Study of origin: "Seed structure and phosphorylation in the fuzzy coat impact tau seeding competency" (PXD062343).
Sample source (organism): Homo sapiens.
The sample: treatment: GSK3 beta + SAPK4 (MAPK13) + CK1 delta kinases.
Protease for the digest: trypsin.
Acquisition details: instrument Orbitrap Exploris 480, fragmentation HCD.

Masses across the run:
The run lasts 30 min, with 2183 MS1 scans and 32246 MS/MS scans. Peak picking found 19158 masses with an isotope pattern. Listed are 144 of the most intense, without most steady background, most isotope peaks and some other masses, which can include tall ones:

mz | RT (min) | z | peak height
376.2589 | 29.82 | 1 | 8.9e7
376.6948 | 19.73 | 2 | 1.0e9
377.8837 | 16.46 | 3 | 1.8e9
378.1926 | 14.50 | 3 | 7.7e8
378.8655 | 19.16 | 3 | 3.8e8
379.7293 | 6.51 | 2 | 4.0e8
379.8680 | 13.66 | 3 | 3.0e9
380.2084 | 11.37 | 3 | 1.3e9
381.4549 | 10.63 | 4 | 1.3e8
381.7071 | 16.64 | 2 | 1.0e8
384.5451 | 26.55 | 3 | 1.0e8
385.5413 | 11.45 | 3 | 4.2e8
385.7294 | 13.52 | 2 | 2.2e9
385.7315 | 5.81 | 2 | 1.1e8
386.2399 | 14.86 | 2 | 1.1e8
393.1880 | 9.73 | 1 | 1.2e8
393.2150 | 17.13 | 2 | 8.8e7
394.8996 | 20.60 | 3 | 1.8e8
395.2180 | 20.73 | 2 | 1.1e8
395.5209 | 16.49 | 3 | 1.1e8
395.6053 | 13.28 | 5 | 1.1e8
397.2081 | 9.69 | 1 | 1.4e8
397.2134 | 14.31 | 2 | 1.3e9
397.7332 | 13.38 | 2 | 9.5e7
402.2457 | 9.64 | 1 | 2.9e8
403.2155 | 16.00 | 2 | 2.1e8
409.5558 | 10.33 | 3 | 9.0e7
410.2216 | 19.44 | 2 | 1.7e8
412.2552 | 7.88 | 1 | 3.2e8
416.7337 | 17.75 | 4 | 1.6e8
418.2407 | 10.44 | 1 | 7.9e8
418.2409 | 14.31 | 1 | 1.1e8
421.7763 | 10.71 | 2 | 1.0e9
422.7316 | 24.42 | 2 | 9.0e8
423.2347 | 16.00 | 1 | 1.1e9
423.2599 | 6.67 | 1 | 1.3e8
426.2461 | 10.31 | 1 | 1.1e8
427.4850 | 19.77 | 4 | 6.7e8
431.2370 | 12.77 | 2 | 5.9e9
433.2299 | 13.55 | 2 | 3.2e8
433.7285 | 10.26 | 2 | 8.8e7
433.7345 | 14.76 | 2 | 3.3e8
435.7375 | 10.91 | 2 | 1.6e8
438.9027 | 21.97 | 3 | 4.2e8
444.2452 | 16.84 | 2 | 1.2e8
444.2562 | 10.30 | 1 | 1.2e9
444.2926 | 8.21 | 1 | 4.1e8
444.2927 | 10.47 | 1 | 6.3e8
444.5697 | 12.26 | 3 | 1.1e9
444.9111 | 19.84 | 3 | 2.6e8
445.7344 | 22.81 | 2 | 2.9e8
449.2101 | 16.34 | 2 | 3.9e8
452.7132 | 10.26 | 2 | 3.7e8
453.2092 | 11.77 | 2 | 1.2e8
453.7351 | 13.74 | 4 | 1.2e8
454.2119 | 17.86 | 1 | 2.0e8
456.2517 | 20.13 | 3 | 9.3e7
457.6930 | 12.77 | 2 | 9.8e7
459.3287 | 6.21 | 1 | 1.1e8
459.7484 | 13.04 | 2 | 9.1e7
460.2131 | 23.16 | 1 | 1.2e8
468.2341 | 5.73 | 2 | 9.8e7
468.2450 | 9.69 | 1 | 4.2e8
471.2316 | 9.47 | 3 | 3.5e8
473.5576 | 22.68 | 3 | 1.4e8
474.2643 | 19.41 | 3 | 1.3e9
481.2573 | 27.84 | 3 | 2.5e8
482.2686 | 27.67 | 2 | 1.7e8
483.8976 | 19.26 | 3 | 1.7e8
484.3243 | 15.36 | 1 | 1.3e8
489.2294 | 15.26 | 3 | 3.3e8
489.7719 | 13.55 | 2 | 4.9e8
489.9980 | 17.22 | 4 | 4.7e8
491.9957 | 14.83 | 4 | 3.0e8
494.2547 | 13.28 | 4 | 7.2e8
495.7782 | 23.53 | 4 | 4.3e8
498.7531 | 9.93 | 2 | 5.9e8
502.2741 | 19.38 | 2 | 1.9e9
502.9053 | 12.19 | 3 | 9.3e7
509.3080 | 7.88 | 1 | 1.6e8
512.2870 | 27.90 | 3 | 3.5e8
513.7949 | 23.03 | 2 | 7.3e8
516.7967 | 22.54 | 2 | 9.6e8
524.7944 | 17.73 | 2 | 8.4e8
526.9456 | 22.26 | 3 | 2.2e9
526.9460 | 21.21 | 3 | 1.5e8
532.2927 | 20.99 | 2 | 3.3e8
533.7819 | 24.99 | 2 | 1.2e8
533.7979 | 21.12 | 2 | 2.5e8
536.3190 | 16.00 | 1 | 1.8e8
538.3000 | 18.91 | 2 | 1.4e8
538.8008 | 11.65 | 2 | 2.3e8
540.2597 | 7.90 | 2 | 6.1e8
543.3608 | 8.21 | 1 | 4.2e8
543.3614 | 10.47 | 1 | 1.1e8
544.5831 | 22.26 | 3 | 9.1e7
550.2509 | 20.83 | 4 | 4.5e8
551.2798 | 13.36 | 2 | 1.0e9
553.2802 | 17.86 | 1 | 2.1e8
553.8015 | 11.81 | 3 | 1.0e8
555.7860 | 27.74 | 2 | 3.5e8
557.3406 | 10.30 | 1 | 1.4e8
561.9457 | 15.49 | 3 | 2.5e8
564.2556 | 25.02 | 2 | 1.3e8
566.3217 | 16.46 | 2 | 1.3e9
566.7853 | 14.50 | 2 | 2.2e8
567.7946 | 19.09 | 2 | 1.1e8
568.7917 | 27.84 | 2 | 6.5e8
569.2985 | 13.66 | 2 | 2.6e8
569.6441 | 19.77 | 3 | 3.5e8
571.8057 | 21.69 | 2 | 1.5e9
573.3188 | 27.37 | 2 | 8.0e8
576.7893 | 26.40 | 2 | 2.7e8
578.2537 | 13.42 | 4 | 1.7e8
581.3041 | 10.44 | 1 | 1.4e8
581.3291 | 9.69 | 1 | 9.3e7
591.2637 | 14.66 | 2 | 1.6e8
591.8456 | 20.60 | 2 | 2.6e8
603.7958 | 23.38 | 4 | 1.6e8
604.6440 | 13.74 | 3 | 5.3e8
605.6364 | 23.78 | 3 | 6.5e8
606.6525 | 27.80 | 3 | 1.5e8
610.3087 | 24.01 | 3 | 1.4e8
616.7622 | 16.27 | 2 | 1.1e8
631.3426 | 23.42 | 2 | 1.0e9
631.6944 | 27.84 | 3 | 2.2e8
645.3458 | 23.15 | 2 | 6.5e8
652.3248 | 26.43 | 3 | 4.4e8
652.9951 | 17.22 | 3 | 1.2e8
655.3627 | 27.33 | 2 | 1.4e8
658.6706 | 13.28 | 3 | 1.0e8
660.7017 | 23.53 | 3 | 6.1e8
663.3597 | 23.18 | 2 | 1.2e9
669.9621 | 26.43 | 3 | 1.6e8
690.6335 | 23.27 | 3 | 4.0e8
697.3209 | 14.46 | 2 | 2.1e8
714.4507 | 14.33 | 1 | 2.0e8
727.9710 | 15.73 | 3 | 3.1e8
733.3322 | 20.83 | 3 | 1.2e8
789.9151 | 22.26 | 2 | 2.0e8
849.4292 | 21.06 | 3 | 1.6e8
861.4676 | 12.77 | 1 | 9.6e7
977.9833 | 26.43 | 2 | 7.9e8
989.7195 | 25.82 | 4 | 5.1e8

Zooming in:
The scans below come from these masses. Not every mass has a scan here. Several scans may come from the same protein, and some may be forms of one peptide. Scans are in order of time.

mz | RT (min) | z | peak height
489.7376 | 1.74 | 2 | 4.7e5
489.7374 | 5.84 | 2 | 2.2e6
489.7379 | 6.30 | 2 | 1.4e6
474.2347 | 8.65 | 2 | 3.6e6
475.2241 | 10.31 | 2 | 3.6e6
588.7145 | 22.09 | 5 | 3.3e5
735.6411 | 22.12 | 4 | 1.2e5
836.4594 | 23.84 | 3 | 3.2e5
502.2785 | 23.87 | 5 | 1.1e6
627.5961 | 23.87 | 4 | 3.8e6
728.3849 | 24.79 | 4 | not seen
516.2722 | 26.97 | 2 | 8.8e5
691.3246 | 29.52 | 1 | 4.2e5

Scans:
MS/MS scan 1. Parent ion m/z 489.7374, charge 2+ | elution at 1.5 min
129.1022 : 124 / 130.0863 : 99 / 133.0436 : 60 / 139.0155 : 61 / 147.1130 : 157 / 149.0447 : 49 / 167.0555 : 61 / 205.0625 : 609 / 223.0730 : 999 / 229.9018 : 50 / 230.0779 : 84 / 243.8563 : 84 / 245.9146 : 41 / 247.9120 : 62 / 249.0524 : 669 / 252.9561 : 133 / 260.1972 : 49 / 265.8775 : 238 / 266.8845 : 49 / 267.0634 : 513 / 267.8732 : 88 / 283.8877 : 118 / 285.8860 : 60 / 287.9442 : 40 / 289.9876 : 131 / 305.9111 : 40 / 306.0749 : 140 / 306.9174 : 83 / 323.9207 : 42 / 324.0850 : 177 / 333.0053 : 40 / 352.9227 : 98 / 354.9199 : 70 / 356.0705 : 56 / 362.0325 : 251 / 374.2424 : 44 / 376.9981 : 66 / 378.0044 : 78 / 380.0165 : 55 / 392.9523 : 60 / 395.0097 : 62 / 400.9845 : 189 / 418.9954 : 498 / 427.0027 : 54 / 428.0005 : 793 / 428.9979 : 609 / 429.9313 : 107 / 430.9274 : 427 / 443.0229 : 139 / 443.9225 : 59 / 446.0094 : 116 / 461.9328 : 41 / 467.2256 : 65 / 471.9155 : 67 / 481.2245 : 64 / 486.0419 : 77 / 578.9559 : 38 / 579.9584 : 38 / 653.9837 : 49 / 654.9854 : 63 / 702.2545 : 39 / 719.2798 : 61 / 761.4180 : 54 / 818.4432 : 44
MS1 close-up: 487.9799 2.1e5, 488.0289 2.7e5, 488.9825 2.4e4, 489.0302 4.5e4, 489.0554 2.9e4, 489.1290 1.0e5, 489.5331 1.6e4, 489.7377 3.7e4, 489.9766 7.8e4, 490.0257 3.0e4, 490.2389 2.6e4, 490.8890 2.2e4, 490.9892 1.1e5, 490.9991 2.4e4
Proposed peptide: C[+57.0215]GSKD[+57.0215]NIK, 20%; C[+57.0215]GSK[+57.0215]DNIK, 20%
The peaks do not settle the modification site.
Protein: Microtubule-associated protein tau (MAPT, P10636) (or a close relative), if the peptide is right
Fragment matches (top candidate):
y1	147.1130
y2	260.1972
y3	374.2424
y6	761.4180
y7	818.4432
b6	719.2798
y1-H2O	129.1022
y1-NH3	130.0863
b6-NH3	702.2545
a1	133.0436
prec-NH3++	481.2245

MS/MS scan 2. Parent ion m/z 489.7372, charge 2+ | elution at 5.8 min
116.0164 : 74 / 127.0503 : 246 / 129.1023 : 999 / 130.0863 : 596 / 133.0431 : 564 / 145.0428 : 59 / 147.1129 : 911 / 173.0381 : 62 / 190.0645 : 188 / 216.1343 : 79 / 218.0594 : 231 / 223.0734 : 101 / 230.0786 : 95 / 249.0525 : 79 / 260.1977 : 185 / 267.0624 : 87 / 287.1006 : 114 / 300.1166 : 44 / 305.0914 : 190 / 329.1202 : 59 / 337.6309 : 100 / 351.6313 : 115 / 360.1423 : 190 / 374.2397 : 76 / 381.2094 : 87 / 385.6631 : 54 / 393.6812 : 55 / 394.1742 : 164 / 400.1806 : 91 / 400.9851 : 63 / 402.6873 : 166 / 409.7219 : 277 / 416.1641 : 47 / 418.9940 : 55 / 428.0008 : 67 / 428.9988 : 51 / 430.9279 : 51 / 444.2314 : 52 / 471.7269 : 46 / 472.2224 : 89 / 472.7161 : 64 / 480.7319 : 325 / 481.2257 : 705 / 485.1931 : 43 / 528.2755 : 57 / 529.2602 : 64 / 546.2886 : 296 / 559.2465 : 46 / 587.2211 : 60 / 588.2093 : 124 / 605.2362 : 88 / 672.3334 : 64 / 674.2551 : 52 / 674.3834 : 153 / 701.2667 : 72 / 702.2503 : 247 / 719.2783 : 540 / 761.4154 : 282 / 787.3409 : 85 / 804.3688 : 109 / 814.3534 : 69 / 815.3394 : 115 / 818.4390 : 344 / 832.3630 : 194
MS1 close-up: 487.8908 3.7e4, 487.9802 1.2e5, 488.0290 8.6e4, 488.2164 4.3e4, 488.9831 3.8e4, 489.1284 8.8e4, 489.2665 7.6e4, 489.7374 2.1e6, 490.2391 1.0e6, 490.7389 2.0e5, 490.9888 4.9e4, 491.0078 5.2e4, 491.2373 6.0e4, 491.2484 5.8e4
Proposed peptide: C[+57.0215]GSKD[+57.0215]NIK, 90%
Protein: Microtubule-associated protein tau (MAPT, P10636) (or a close relative)
Fragment matches:
y1	147.1129
y2	260.1977
y3	374.2397
y4	546.2886
y5	674.3834
y6	761.4154
y6++	381.2094
y7	818.4390
y7++	409.7219
b2	218.0594
b3	305.0914
b5	605.2362
b6	719.2783
b6++	360.1423
b7	832.3630
y1-H2O	129.1023
y1-NH3	130.0863
y4-H2O	528.2755
y4-NH3	529.2602
b4-NH3	416.1641
b5-H2O	587.2211
b5-NH3	588.2093
b6-H2O	701.2667
b6-NH3	702.2503
b6-NH3++	351.6313
b7-H2O	814.3534
b7-NH3	815.3394
a1	133.0431
a2	190.0645
a7	804.3688
prec-H2O++	480.7319
prec-NH3++	481.2257
internal-SK	216.1343
internal-D[+57.0215]N	287.1006
internal-D[+57.0215]NI	400.1806

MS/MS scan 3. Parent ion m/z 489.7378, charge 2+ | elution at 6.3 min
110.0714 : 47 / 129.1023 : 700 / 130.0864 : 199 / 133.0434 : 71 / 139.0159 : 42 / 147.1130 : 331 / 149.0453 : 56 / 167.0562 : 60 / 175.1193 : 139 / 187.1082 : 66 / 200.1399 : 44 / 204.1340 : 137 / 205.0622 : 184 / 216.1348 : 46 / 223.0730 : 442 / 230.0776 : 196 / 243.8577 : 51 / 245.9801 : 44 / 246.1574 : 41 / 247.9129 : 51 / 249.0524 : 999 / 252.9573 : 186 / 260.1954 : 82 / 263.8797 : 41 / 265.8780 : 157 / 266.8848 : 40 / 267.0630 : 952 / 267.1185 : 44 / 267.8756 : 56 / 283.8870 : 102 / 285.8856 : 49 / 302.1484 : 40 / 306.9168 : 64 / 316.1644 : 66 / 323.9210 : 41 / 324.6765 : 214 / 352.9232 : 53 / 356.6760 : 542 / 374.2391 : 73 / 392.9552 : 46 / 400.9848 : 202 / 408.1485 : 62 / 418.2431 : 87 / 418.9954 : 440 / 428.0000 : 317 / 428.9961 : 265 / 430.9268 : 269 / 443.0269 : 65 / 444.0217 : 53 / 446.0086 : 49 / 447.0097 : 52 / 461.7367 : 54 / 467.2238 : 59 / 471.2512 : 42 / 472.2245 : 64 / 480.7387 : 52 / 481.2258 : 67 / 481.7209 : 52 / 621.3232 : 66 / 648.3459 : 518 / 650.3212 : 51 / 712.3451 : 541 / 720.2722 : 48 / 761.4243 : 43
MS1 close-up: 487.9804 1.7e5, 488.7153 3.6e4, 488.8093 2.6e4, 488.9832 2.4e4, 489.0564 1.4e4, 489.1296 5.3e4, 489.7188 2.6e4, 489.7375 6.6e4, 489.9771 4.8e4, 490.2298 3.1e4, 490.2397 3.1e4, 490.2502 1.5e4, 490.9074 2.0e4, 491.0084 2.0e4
Proposed peptide: C[+57.0215]GSK[+57.0215]DNIK, 15%; [+57.0215]-C[+57.0215]GSKDNIK, 15%; C[+57.0215]GSKD[+57.0215]NIK, 10%
The peaks do not settle the modification site.
Protein: Microtubule-associated protein tau (MAPT, P10636) (or a close relative), if the peptide is right
Fragment matches (top candidate):
y1	147.1130
y2	260.1954
y3	374.2391
y6	761.4243
y1-H2O	129.1023
y1-NH3	130.0864
y4-H2O	471.2512
a1	133.0434
prec-H2O++	480.7387
prec-NH3++	481.2258

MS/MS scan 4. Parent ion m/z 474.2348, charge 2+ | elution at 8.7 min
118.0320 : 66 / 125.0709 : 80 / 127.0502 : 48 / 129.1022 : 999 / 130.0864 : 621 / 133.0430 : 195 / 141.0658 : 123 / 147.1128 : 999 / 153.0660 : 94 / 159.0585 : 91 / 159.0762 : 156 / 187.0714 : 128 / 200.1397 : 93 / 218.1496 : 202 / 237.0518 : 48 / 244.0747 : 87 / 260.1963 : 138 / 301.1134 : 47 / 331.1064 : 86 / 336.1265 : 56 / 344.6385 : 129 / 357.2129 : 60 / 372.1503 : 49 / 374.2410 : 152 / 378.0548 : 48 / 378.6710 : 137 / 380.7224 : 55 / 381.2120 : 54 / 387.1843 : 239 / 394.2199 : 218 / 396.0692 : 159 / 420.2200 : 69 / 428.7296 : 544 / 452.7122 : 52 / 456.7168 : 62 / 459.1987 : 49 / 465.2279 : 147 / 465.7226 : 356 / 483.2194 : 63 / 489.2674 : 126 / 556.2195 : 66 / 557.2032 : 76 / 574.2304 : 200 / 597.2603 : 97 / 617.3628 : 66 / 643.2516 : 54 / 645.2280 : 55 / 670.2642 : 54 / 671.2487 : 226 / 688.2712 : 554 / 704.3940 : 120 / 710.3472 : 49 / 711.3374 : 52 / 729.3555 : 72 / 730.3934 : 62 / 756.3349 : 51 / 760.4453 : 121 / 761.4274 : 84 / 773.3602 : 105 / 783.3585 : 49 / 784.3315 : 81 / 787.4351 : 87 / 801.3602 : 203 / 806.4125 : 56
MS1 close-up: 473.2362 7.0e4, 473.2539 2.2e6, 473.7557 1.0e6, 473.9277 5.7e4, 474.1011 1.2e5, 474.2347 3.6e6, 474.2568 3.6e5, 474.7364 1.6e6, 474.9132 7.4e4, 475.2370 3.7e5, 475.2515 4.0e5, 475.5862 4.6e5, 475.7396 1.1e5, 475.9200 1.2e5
Relative to scan 2, the neutral mass is about 31.00 Da lighter. Shared peaks include scan 2's y1, y2 and y3. Moved by the same mass, divided by the ion's charge: that scan's b5 to 574.2304, b6 to 688.2712, b6++ to 344.6385, b7 to 801.3602.
Proposed peptide: [+26.0157]-C[+57.0215]GSKDNIK, 90%
Protein: Microtubule-associated protein tau (MAPT, P10636) (or a close relative)
Fragment matches:
y1	147.1128
y2	260.1963
y3	374.2410
y4	489.2674
y5	617.3628
y6	704.3940
y7++	381.2120
b2	244.0747
b3	331.1064
b4	459.1987
b5	574.2304
b6	688.2712
b6++	344.6385
b7	801.3602
y1-H2O	129.1022
y1-NH3	130.0864
y3-NH3	357.2129
b5-H2O	556.2195
b5-NH3	557.2032
b6-H2O	670.2642
b6-NH3	671.2487
b6-NH3++	336.1265
b7-NH3	784.3315
a1	159.0585
a7	773.3602
prec-H2O++	465.2279
prec-NH3++	465.7226
C(cam) immonium	133.0430

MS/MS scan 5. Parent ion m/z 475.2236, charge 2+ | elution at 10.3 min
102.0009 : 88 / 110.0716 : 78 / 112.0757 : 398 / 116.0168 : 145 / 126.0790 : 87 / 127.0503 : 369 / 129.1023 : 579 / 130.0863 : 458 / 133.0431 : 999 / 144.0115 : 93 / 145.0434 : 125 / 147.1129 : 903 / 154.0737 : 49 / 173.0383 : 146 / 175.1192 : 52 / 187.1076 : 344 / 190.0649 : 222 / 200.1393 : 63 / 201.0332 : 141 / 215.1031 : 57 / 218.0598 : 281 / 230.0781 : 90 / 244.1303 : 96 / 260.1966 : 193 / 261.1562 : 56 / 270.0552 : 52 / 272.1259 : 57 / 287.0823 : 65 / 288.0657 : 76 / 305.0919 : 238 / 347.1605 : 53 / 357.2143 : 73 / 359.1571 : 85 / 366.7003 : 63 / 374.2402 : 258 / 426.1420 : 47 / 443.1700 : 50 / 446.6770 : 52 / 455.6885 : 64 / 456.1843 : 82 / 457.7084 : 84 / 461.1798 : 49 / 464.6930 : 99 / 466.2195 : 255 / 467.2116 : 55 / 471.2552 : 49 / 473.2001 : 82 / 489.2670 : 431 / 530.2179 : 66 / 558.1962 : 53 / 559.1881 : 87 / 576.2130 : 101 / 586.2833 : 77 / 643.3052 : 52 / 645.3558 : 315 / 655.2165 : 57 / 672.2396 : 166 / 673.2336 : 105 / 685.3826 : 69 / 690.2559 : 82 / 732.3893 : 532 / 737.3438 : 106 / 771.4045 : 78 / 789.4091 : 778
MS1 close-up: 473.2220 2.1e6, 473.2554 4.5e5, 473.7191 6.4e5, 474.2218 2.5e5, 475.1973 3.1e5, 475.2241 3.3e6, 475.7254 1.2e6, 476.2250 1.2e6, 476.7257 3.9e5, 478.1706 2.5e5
Against scan 2, the neutral mass is about 29.03 Da lighter. Shared peaks include scan 2's b2, b3, y1, y2 and y3. Moved by the same mass, divided by the ion's charge: that scan's b5 to 576.2130, b6 to 690.2559, y5 to 645.3558, y6 to 732.3893, y6++ to 366.7003.
Proposed peptide: C[+57.0215]GSK[+27.9949]DNIK, 90%
Protein: Microtubule-associated protein tau (MAPT, P10636) (or a close relative)
Fragment matches:
y1	147.1129
y2	260.1966
y3	374.2402
y4	489.2670
y5	645.3558
y6	732.3893
y6++	366.7003
y7	789.4091
b2	218.0598
b3	305.0919
b4	461.1798
b5	576.2130
b6	690.2559
y1-H2O	129.1023
y1-NH3	130.0863
y3-NH3	357.2143
y4-H2O	471.2552
y7-H2O	771.4045
b3-H2O	287.0823
b4-H2O	443.1700
b5-H2O	558.1962
b5-NH3	559.1881
b6-H2O	672.2396
b6-NH3	673.2336
a1	133.0431
a2	190.0649
prec-H2O++	466.2195
internal-DN	230.0781
internal-SK[+27.9949]	244.1303
internal-K[+27.9949]D	272.1259
internal-SK[+27.9949]D	359.1571
internal-SK[+27.9949]DN	473.2001

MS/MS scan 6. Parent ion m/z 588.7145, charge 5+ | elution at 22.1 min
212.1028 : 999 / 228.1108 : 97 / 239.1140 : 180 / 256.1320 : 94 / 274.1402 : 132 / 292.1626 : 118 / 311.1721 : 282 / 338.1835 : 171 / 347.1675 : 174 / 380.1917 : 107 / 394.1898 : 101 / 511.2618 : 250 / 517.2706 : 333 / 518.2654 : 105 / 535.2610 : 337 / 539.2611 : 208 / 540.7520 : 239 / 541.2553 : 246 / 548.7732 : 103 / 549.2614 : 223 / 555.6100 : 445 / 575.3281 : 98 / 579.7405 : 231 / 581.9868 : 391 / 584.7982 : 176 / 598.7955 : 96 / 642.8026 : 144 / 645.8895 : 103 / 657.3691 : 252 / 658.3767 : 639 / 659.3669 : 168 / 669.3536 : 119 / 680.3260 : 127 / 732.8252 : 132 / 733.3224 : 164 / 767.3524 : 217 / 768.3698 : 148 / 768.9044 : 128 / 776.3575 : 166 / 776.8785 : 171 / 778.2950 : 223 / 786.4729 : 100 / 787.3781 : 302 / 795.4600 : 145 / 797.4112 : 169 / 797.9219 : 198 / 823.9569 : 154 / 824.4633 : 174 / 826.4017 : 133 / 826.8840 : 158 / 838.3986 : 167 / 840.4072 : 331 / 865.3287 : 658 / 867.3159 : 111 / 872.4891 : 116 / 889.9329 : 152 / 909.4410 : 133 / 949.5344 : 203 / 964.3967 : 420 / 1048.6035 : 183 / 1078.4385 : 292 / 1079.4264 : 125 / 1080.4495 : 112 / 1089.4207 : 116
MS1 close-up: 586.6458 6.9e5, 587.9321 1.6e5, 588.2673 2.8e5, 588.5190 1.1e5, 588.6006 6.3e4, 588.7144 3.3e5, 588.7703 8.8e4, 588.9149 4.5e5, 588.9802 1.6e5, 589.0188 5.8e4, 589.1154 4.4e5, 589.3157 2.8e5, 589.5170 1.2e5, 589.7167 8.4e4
Proposed peptide: C[+57.0215]GSKD[+57.0215]NIKHVPGGGSVQIVYKPVDLSK, 10%; C[+57.0215]GSKDNIKH[+57.0215]VPGGGSVQIVYKPVDLSK, 10%; C[+57.0215]GSKDNIK[+57.0215]HVPGGGSVQIVYKPVDLSK, 10%; C[+57.0215]GSK[+57.0215]DNIKHVPGGGSVQIVYKPVDLSK, 10%
The peaks do not settle the modification site.
Protein: Microtubule-associated protein tau (MAPT, P10636), if the peptide is right
Fragment matches (top candidate):
y6	658.3767
y7	786.4729
y8	949.5344
y9	1048.6035
y16++	823.9569
y17++	872.4891
y17+++	581.9868
b9++	549.2614
b10++	598.7955
b17++	889.9329
b9-NH3++	540.7520
internal-PGG	212.1028
internal-VPGG	311.1721
b9-NH3++ 13C	541.2553
y16++ 13C	824.4633

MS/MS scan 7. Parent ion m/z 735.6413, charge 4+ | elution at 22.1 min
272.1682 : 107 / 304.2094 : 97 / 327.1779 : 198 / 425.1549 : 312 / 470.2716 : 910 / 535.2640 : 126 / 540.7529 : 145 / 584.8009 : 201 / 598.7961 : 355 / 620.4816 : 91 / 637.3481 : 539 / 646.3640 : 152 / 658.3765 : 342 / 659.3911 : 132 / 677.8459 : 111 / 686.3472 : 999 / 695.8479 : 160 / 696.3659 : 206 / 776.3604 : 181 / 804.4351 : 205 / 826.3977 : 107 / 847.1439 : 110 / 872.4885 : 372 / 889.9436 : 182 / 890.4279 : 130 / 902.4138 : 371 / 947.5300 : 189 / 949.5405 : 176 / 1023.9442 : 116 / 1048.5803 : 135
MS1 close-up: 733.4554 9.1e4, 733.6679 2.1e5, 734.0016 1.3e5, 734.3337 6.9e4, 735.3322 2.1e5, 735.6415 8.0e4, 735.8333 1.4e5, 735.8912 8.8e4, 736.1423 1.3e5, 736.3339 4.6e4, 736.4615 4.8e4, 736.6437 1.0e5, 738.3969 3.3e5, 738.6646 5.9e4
Proposed peptide: C[+57.0215]GSKD[+57.0215]NIKHVPGGGSVQIVYKPVDLSK, 10%; C[+57.0215]GSKDNIKH[+57.0215]VPGGGSVQIVYKPVDLSK, 10%; C[+57.0215]GSK[+57.0215]DNIKHVPGGGSVQIVYKPVDLSK, 10%; C[+57.0215]GSKDNIK[+57.0215]HVPGGGSVQIVYKPVDLSK, 10%
The peaks do not settle the modification site.
Protein: Microtubule-associated protein tau (MAPT, P10636), if the peptide is right
Fragment matches (top candidate):
y6	658.3765
y8	949.5405
y17++	872.4885
b10++	598.7961
b15++	776.3604
b17++	889.9436
b9-NH3++	540.7529

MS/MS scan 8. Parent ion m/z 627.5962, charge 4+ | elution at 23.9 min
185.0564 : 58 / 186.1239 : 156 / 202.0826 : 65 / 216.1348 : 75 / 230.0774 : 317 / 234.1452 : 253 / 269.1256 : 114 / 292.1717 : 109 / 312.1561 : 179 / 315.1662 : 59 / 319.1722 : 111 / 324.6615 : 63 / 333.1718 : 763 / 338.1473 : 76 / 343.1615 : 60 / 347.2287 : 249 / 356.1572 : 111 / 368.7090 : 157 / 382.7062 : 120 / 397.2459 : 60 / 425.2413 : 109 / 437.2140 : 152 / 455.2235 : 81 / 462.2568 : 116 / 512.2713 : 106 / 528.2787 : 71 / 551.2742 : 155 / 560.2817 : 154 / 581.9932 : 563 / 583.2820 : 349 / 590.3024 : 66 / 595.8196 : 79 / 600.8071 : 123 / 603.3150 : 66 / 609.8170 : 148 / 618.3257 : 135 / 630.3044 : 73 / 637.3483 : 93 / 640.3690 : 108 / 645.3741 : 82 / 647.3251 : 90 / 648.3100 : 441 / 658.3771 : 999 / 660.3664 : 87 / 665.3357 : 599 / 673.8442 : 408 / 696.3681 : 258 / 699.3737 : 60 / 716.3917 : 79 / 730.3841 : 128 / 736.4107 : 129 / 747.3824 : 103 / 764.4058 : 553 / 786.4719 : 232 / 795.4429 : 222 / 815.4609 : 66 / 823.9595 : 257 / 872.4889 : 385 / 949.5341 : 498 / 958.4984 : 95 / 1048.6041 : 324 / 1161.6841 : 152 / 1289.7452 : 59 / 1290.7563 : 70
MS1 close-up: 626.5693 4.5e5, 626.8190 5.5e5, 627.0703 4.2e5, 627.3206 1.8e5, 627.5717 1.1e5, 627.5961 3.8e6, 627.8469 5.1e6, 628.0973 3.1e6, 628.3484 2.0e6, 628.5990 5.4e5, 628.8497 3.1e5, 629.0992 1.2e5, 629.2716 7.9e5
Proposed peptide: DNIK[+57.0215]HVPGGGSVQIVYKPVDLSK, 65%; DNIKH[+57.0215]VPGGGSVQIVYKPVDLSK, 20%
The peaks do not settle the modification site.
Protein: Microtubule-associated protein tau (MAPT, P10636)
Fragment matches (top candidate):
y2	234.1452
y3	347.2287
y4	462.2568
y6	658.3771
y7	786.4719
y8	949.5341
y9	1048.6041
y10	1161.6841
y11	1289.7452
y11++	645.3741
y15++	795.4429
y16++	823.9595
y17++	872.4889
y17+++	581.9932
b2	230.0774
b3	343.1615
b4	528.2787
b5	665.3357
b5++	333.1718
b6	764.4058
b6++	382.7062
b11++	560.2817
b12++	609.8170
b13++	673.8442
b14++	730.3841
y2-H2O	216.1348
y6-H2O	640.3690
b5-H2O	647.3251
b5-NH3	648.3100
b5-NH3++	324.6615
b6-NH3	747.3824
b11-H2O++	551.2742
b12-H2O++	600.8071
a2	202.0826
a3	315.1662
a6	736.4107
internal-PGGG	269.1256
internal-PVD	312.1561
internal-PGGGS	356.1572
internal-PVDL	425.2413
internal-PGGGSV	455.2235
internal-PVDLS	512.2713
y11 13C	1290.7563

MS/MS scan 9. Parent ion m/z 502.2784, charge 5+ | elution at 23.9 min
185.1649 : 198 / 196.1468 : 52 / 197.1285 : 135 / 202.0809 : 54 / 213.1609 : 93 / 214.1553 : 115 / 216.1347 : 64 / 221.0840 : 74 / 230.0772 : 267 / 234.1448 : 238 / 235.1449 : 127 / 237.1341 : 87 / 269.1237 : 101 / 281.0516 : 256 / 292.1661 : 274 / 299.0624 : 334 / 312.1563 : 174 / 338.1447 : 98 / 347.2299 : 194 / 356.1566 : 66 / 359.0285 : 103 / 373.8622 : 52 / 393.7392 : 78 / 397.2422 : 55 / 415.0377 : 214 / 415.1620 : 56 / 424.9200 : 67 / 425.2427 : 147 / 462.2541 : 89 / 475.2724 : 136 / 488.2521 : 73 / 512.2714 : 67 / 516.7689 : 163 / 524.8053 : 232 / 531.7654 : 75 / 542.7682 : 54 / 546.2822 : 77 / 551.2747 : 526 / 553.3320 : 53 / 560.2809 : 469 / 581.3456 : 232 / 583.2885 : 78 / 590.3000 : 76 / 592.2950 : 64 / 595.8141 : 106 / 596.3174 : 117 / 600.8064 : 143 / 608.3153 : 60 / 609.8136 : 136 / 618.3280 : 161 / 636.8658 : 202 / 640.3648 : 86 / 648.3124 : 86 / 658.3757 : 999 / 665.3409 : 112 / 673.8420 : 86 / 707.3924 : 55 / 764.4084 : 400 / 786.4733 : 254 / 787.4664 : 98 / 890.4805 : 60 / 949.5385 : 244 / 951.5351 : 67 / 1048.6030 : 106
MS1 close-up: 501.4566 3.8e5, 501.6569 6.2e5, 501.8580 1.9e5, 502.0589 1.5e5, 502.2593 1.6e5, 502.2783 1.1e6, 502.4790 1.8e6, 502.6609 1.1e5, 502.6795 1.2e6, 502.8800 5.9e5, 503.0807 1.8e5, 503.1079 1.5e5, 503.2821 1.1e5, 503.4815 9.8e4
Proposed peptide: DNIKH[+57.0215]VPGGGSVQIVYKPVDLSK, 35%; DNIK[+57.0215]HVPGGGSVQIVYKPVDLSK, 30%; [+57.0215]-DNIKHVPGGGSVQIVYKPVDLSK, 5%
The peaks do not settle the modification site.
Protein: Microtubule-associated protein tau (MAPT, P10636), if the peptide is right
Fragment matches (top candidate):
y2	234.1448
y3	347.2299
y4	462.2541
y6	658.3757
y7	786.4733
y7++	393.7392
y8	949.5385
y8++	475.2724
y9	1048.6030
y9++	524.8053
y10++	581.3456
b2	230.0772
b5	665.3409
b6	764.4084
b9++	488.2521
b10++	516.7689
b11++	560.2809
b11+++	373.8622
b12++	609.8136
b13++	673.8420
y2-H2O	216.1347
y6-H2O	640.3648
y11-NH3++	636.8658
b5-NH3	648.3124
b11-H2O++	551.2747
b12-H2O++	600.8064
a2	202.0809
internal-IV-CO	185.1649
internal-VP	197.1285
internal-IV	213.1609
internal-PGGG	269.1237
internal-YK	292.1661
internal-PVD	312.1563
internal-PGGGS	356.1566
internal-PVDL	425.2427
internal-PVDLS	512.2714

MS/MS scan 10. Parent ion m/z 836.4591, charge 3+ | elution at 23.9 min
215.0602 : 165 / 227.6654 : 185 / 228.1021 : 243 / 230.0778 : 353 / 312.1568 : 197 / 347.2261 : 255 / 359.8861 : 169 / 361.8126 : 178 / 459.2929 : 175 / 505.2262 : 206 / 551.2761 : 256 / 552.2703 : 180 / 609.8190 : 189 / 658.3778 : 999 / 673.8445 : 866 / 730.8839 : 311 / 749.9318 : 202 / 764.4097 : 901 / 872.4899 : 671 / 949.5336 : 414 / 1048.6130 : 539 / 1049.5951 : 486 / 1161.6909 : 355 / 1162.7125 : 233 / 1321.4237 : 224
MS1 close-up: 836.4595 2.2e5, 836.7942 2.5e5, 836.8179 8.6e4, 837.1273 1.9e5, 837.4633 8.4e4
Proposed peptide: DNIKH[+57.0215]VPGGGSVQIVYKPVDLSK, 20%; DNIK[+57.0215]HVPGGGSVQIVYKPVDLSK, 15%
The peaks do not settle the modification site.
Protein: Microtubule-associated protein tau (MAPT, P10636), if the peptide is right
Fragment matches (top candidate):
y3	347.2261
y6	658.3778
y8	949.5336
y9	1048.6130
y10	1161.6909
y17++	872.4899
b2	230.0778
b6	764.4097
b12++	609.8190
b13++	673.8445
b11-H2O++	551.2761
internal-PVD	312.1568

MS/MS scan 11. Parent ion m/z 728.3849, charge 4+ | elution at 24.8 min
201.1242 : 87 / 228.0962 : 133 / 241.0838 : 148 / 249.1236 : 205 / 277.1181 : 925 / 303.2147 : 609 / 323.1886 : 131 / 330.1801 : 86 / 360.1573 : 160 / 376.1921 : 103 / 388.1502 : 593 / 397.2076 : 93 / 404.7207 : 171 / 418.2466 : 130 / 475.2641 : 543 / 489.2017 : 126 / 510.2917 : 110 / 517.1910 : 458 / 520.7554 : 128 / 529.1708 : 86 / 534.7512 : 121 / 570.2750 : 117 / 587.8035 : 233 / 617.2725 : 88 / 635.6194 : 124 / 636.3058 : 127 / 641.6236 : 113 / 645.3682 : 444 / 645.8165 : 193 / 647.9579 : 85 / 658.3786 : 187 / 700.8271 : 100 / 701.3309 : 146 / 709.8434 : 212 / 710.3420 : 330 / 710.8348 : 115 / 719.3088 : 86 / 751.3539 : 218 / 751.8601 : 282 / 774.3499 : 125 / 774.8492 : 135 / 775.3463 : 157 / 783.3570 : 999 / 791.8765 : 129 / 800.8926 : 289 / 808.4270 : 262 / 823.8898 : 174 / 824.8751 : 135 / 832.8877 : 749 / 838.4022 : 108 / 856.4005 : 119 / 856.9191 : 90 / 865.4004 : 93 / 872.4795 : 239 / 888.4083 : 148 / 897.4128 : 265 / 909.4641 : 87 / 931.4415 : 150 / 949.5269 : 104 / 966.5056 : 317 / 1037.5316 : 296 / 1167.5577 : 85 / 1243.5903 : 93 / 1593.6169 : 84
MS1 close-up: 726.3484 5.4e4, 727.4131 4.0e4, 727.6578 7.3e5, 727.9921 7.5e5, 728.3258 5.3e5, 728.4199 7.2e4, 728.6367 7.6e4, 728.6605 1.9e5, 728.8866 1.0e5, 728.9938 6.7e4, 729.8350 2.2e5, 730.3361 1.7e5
Proposed peptide: C[+57.0215]GSKDNIK[+27.9949]HVPGGGSVQIVYKPVDLSK, 35%
Protein: Microtubule-associated protein tau (MAPT, P10636), if the peptide is right
Fragment matches:
y6	658.3786
y8	949.5269
y8++	475.2641
y11++	645.3682
y17++	872.4795
b7	775.3463
b8	931.4415
b9++	534.7512
b10	1167.5577

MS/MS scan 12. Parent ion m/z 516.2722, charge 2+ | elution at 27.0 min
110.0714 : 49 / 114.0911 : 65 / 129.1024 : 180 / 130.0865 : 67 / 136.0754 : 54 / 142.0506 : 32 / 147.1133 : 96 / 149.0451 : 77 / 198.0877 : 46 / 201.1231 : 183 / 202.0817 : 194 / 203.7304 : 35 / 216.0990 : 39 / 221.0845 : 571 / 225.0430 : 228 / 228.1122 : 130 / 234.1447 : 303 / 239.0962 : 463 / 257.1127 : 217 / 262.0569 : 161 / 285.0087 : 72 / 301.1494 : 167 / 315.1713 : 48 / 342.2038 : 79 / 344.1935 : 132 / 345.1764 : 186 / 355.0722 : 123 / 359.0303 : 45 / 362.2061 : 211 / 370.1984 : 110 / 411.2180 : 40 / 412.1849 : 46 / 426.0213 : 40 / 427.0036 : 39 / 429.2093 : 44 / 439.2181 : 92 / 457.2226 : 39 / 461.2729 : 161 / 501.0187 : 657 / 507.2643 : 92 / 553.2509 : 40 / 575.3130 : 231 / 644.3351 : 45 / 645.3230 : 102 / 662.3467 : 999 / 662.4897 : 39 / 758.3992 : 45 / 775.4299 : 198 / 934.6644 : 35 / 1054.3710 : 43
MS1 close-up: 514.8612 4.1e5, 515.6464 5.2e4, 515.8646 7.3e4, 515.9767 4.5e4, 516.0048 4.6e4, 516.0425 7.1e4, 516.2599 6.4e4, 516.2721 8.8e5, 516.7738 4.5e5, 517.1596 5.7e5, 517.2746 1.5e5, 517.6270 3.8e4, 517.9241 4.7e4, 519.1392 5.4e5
Proposed peptide: [+27.9949]-LDLSNVQSK, 90%
Protein: Microtubule-associated protein tau (MAPT, P10636)
Fragment matches:
y1	147.1133
y2	234.1447
y3	362.2061
y4	461.2729
y5	575.3130
y6	662.3467
y7	775.4299
b2	257.1127
b3	370.1984
b4	457.2226
y1-H2O	129.1024
y1-NH3	130.0865
y3-H2O	344.1935
y3-NH3	345.1764
y6-H2O	644.3351
y6-NH3	645.3230
y7-NH3	758.3992
b4-H2O	439.2181
a1	114.0911
a3	342.2038
prec-H2O++	507.2643
internal-QS-H2O	198.0877
internal-LS	201.1231
internal-SN	202.0817
internal-QS	216.0990
internal-SNV	301.1494
internal-SNVQ	429.2093

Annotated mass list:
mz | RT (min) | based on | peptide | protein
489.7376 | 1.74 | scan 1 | C[+57.0215]GSKD[+57.0215]NIK (only a guess) | MAPT (or a close relative), if the peptide is right
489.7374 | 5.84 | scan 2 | C[+57.0215]GSKD[+57.0215]NIK | MAPT (or a close relative)
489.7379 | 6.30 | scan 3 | C[+57.0215]GSK[+57.0215]DNIK (only a guess) | MAPT (or a close relative), if the peptide is right
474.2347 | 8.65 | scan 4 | [+26.0157]-C[+57.0215]GSKDNIK | MAPT (or a close relative)
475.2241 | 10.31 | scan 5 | C[+57.0215]GSK[+27.9949]DNIK | MAPT (or a close relative)
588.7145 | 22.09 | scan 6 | C[+57.0215]GSKD[+57.0215]NIKHVPGGGSVQIVYKPVDLSK (only a guess) | MAPT, if the peptide is right
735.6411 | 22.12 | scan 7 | C[+57.0215]GSKD[+57.0215]NIKHVPGGGSVQIVYKPVDLSK (only a guess) | MAPT, if the peptide is right
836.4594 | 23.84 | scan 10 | DNIKH[+57.0215]VPGGGSVQIVYKPVDLSK (only a guess) | MAPT, if the peptide is right
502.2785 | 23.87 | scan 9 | DNIKH[+57.0215]VPGGGSVQIVYKPVDLSK (only a guess) | MAPT, if the peptide is right
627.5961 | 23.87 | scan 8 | DNIK[+57.0215]HVPGGGSVQIVYKPVDLSK (site uncertain) | MAPT
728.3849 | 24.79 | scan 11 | C[+57.0215]GSKDNIK[+27.9949]HVPGGGSVQIVYKPVDLSK (only a guess) | MAPT, if the peptide is right
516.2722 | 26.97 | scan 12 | [+27.9949]-LDLSNVQSK | MAPT
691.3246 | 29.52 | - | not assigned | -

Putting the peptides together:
- Scans 2, 4, 5, 8 and 12: 3 peptides of Microtubule-associated protein tau (MAPT, P10636). These scans cover residues 599-634 of its 758 residues. 1 of the peptides could also come from a close relative. Scans 1, 3, 6, 7, 9, 10 and 11 may belong here too.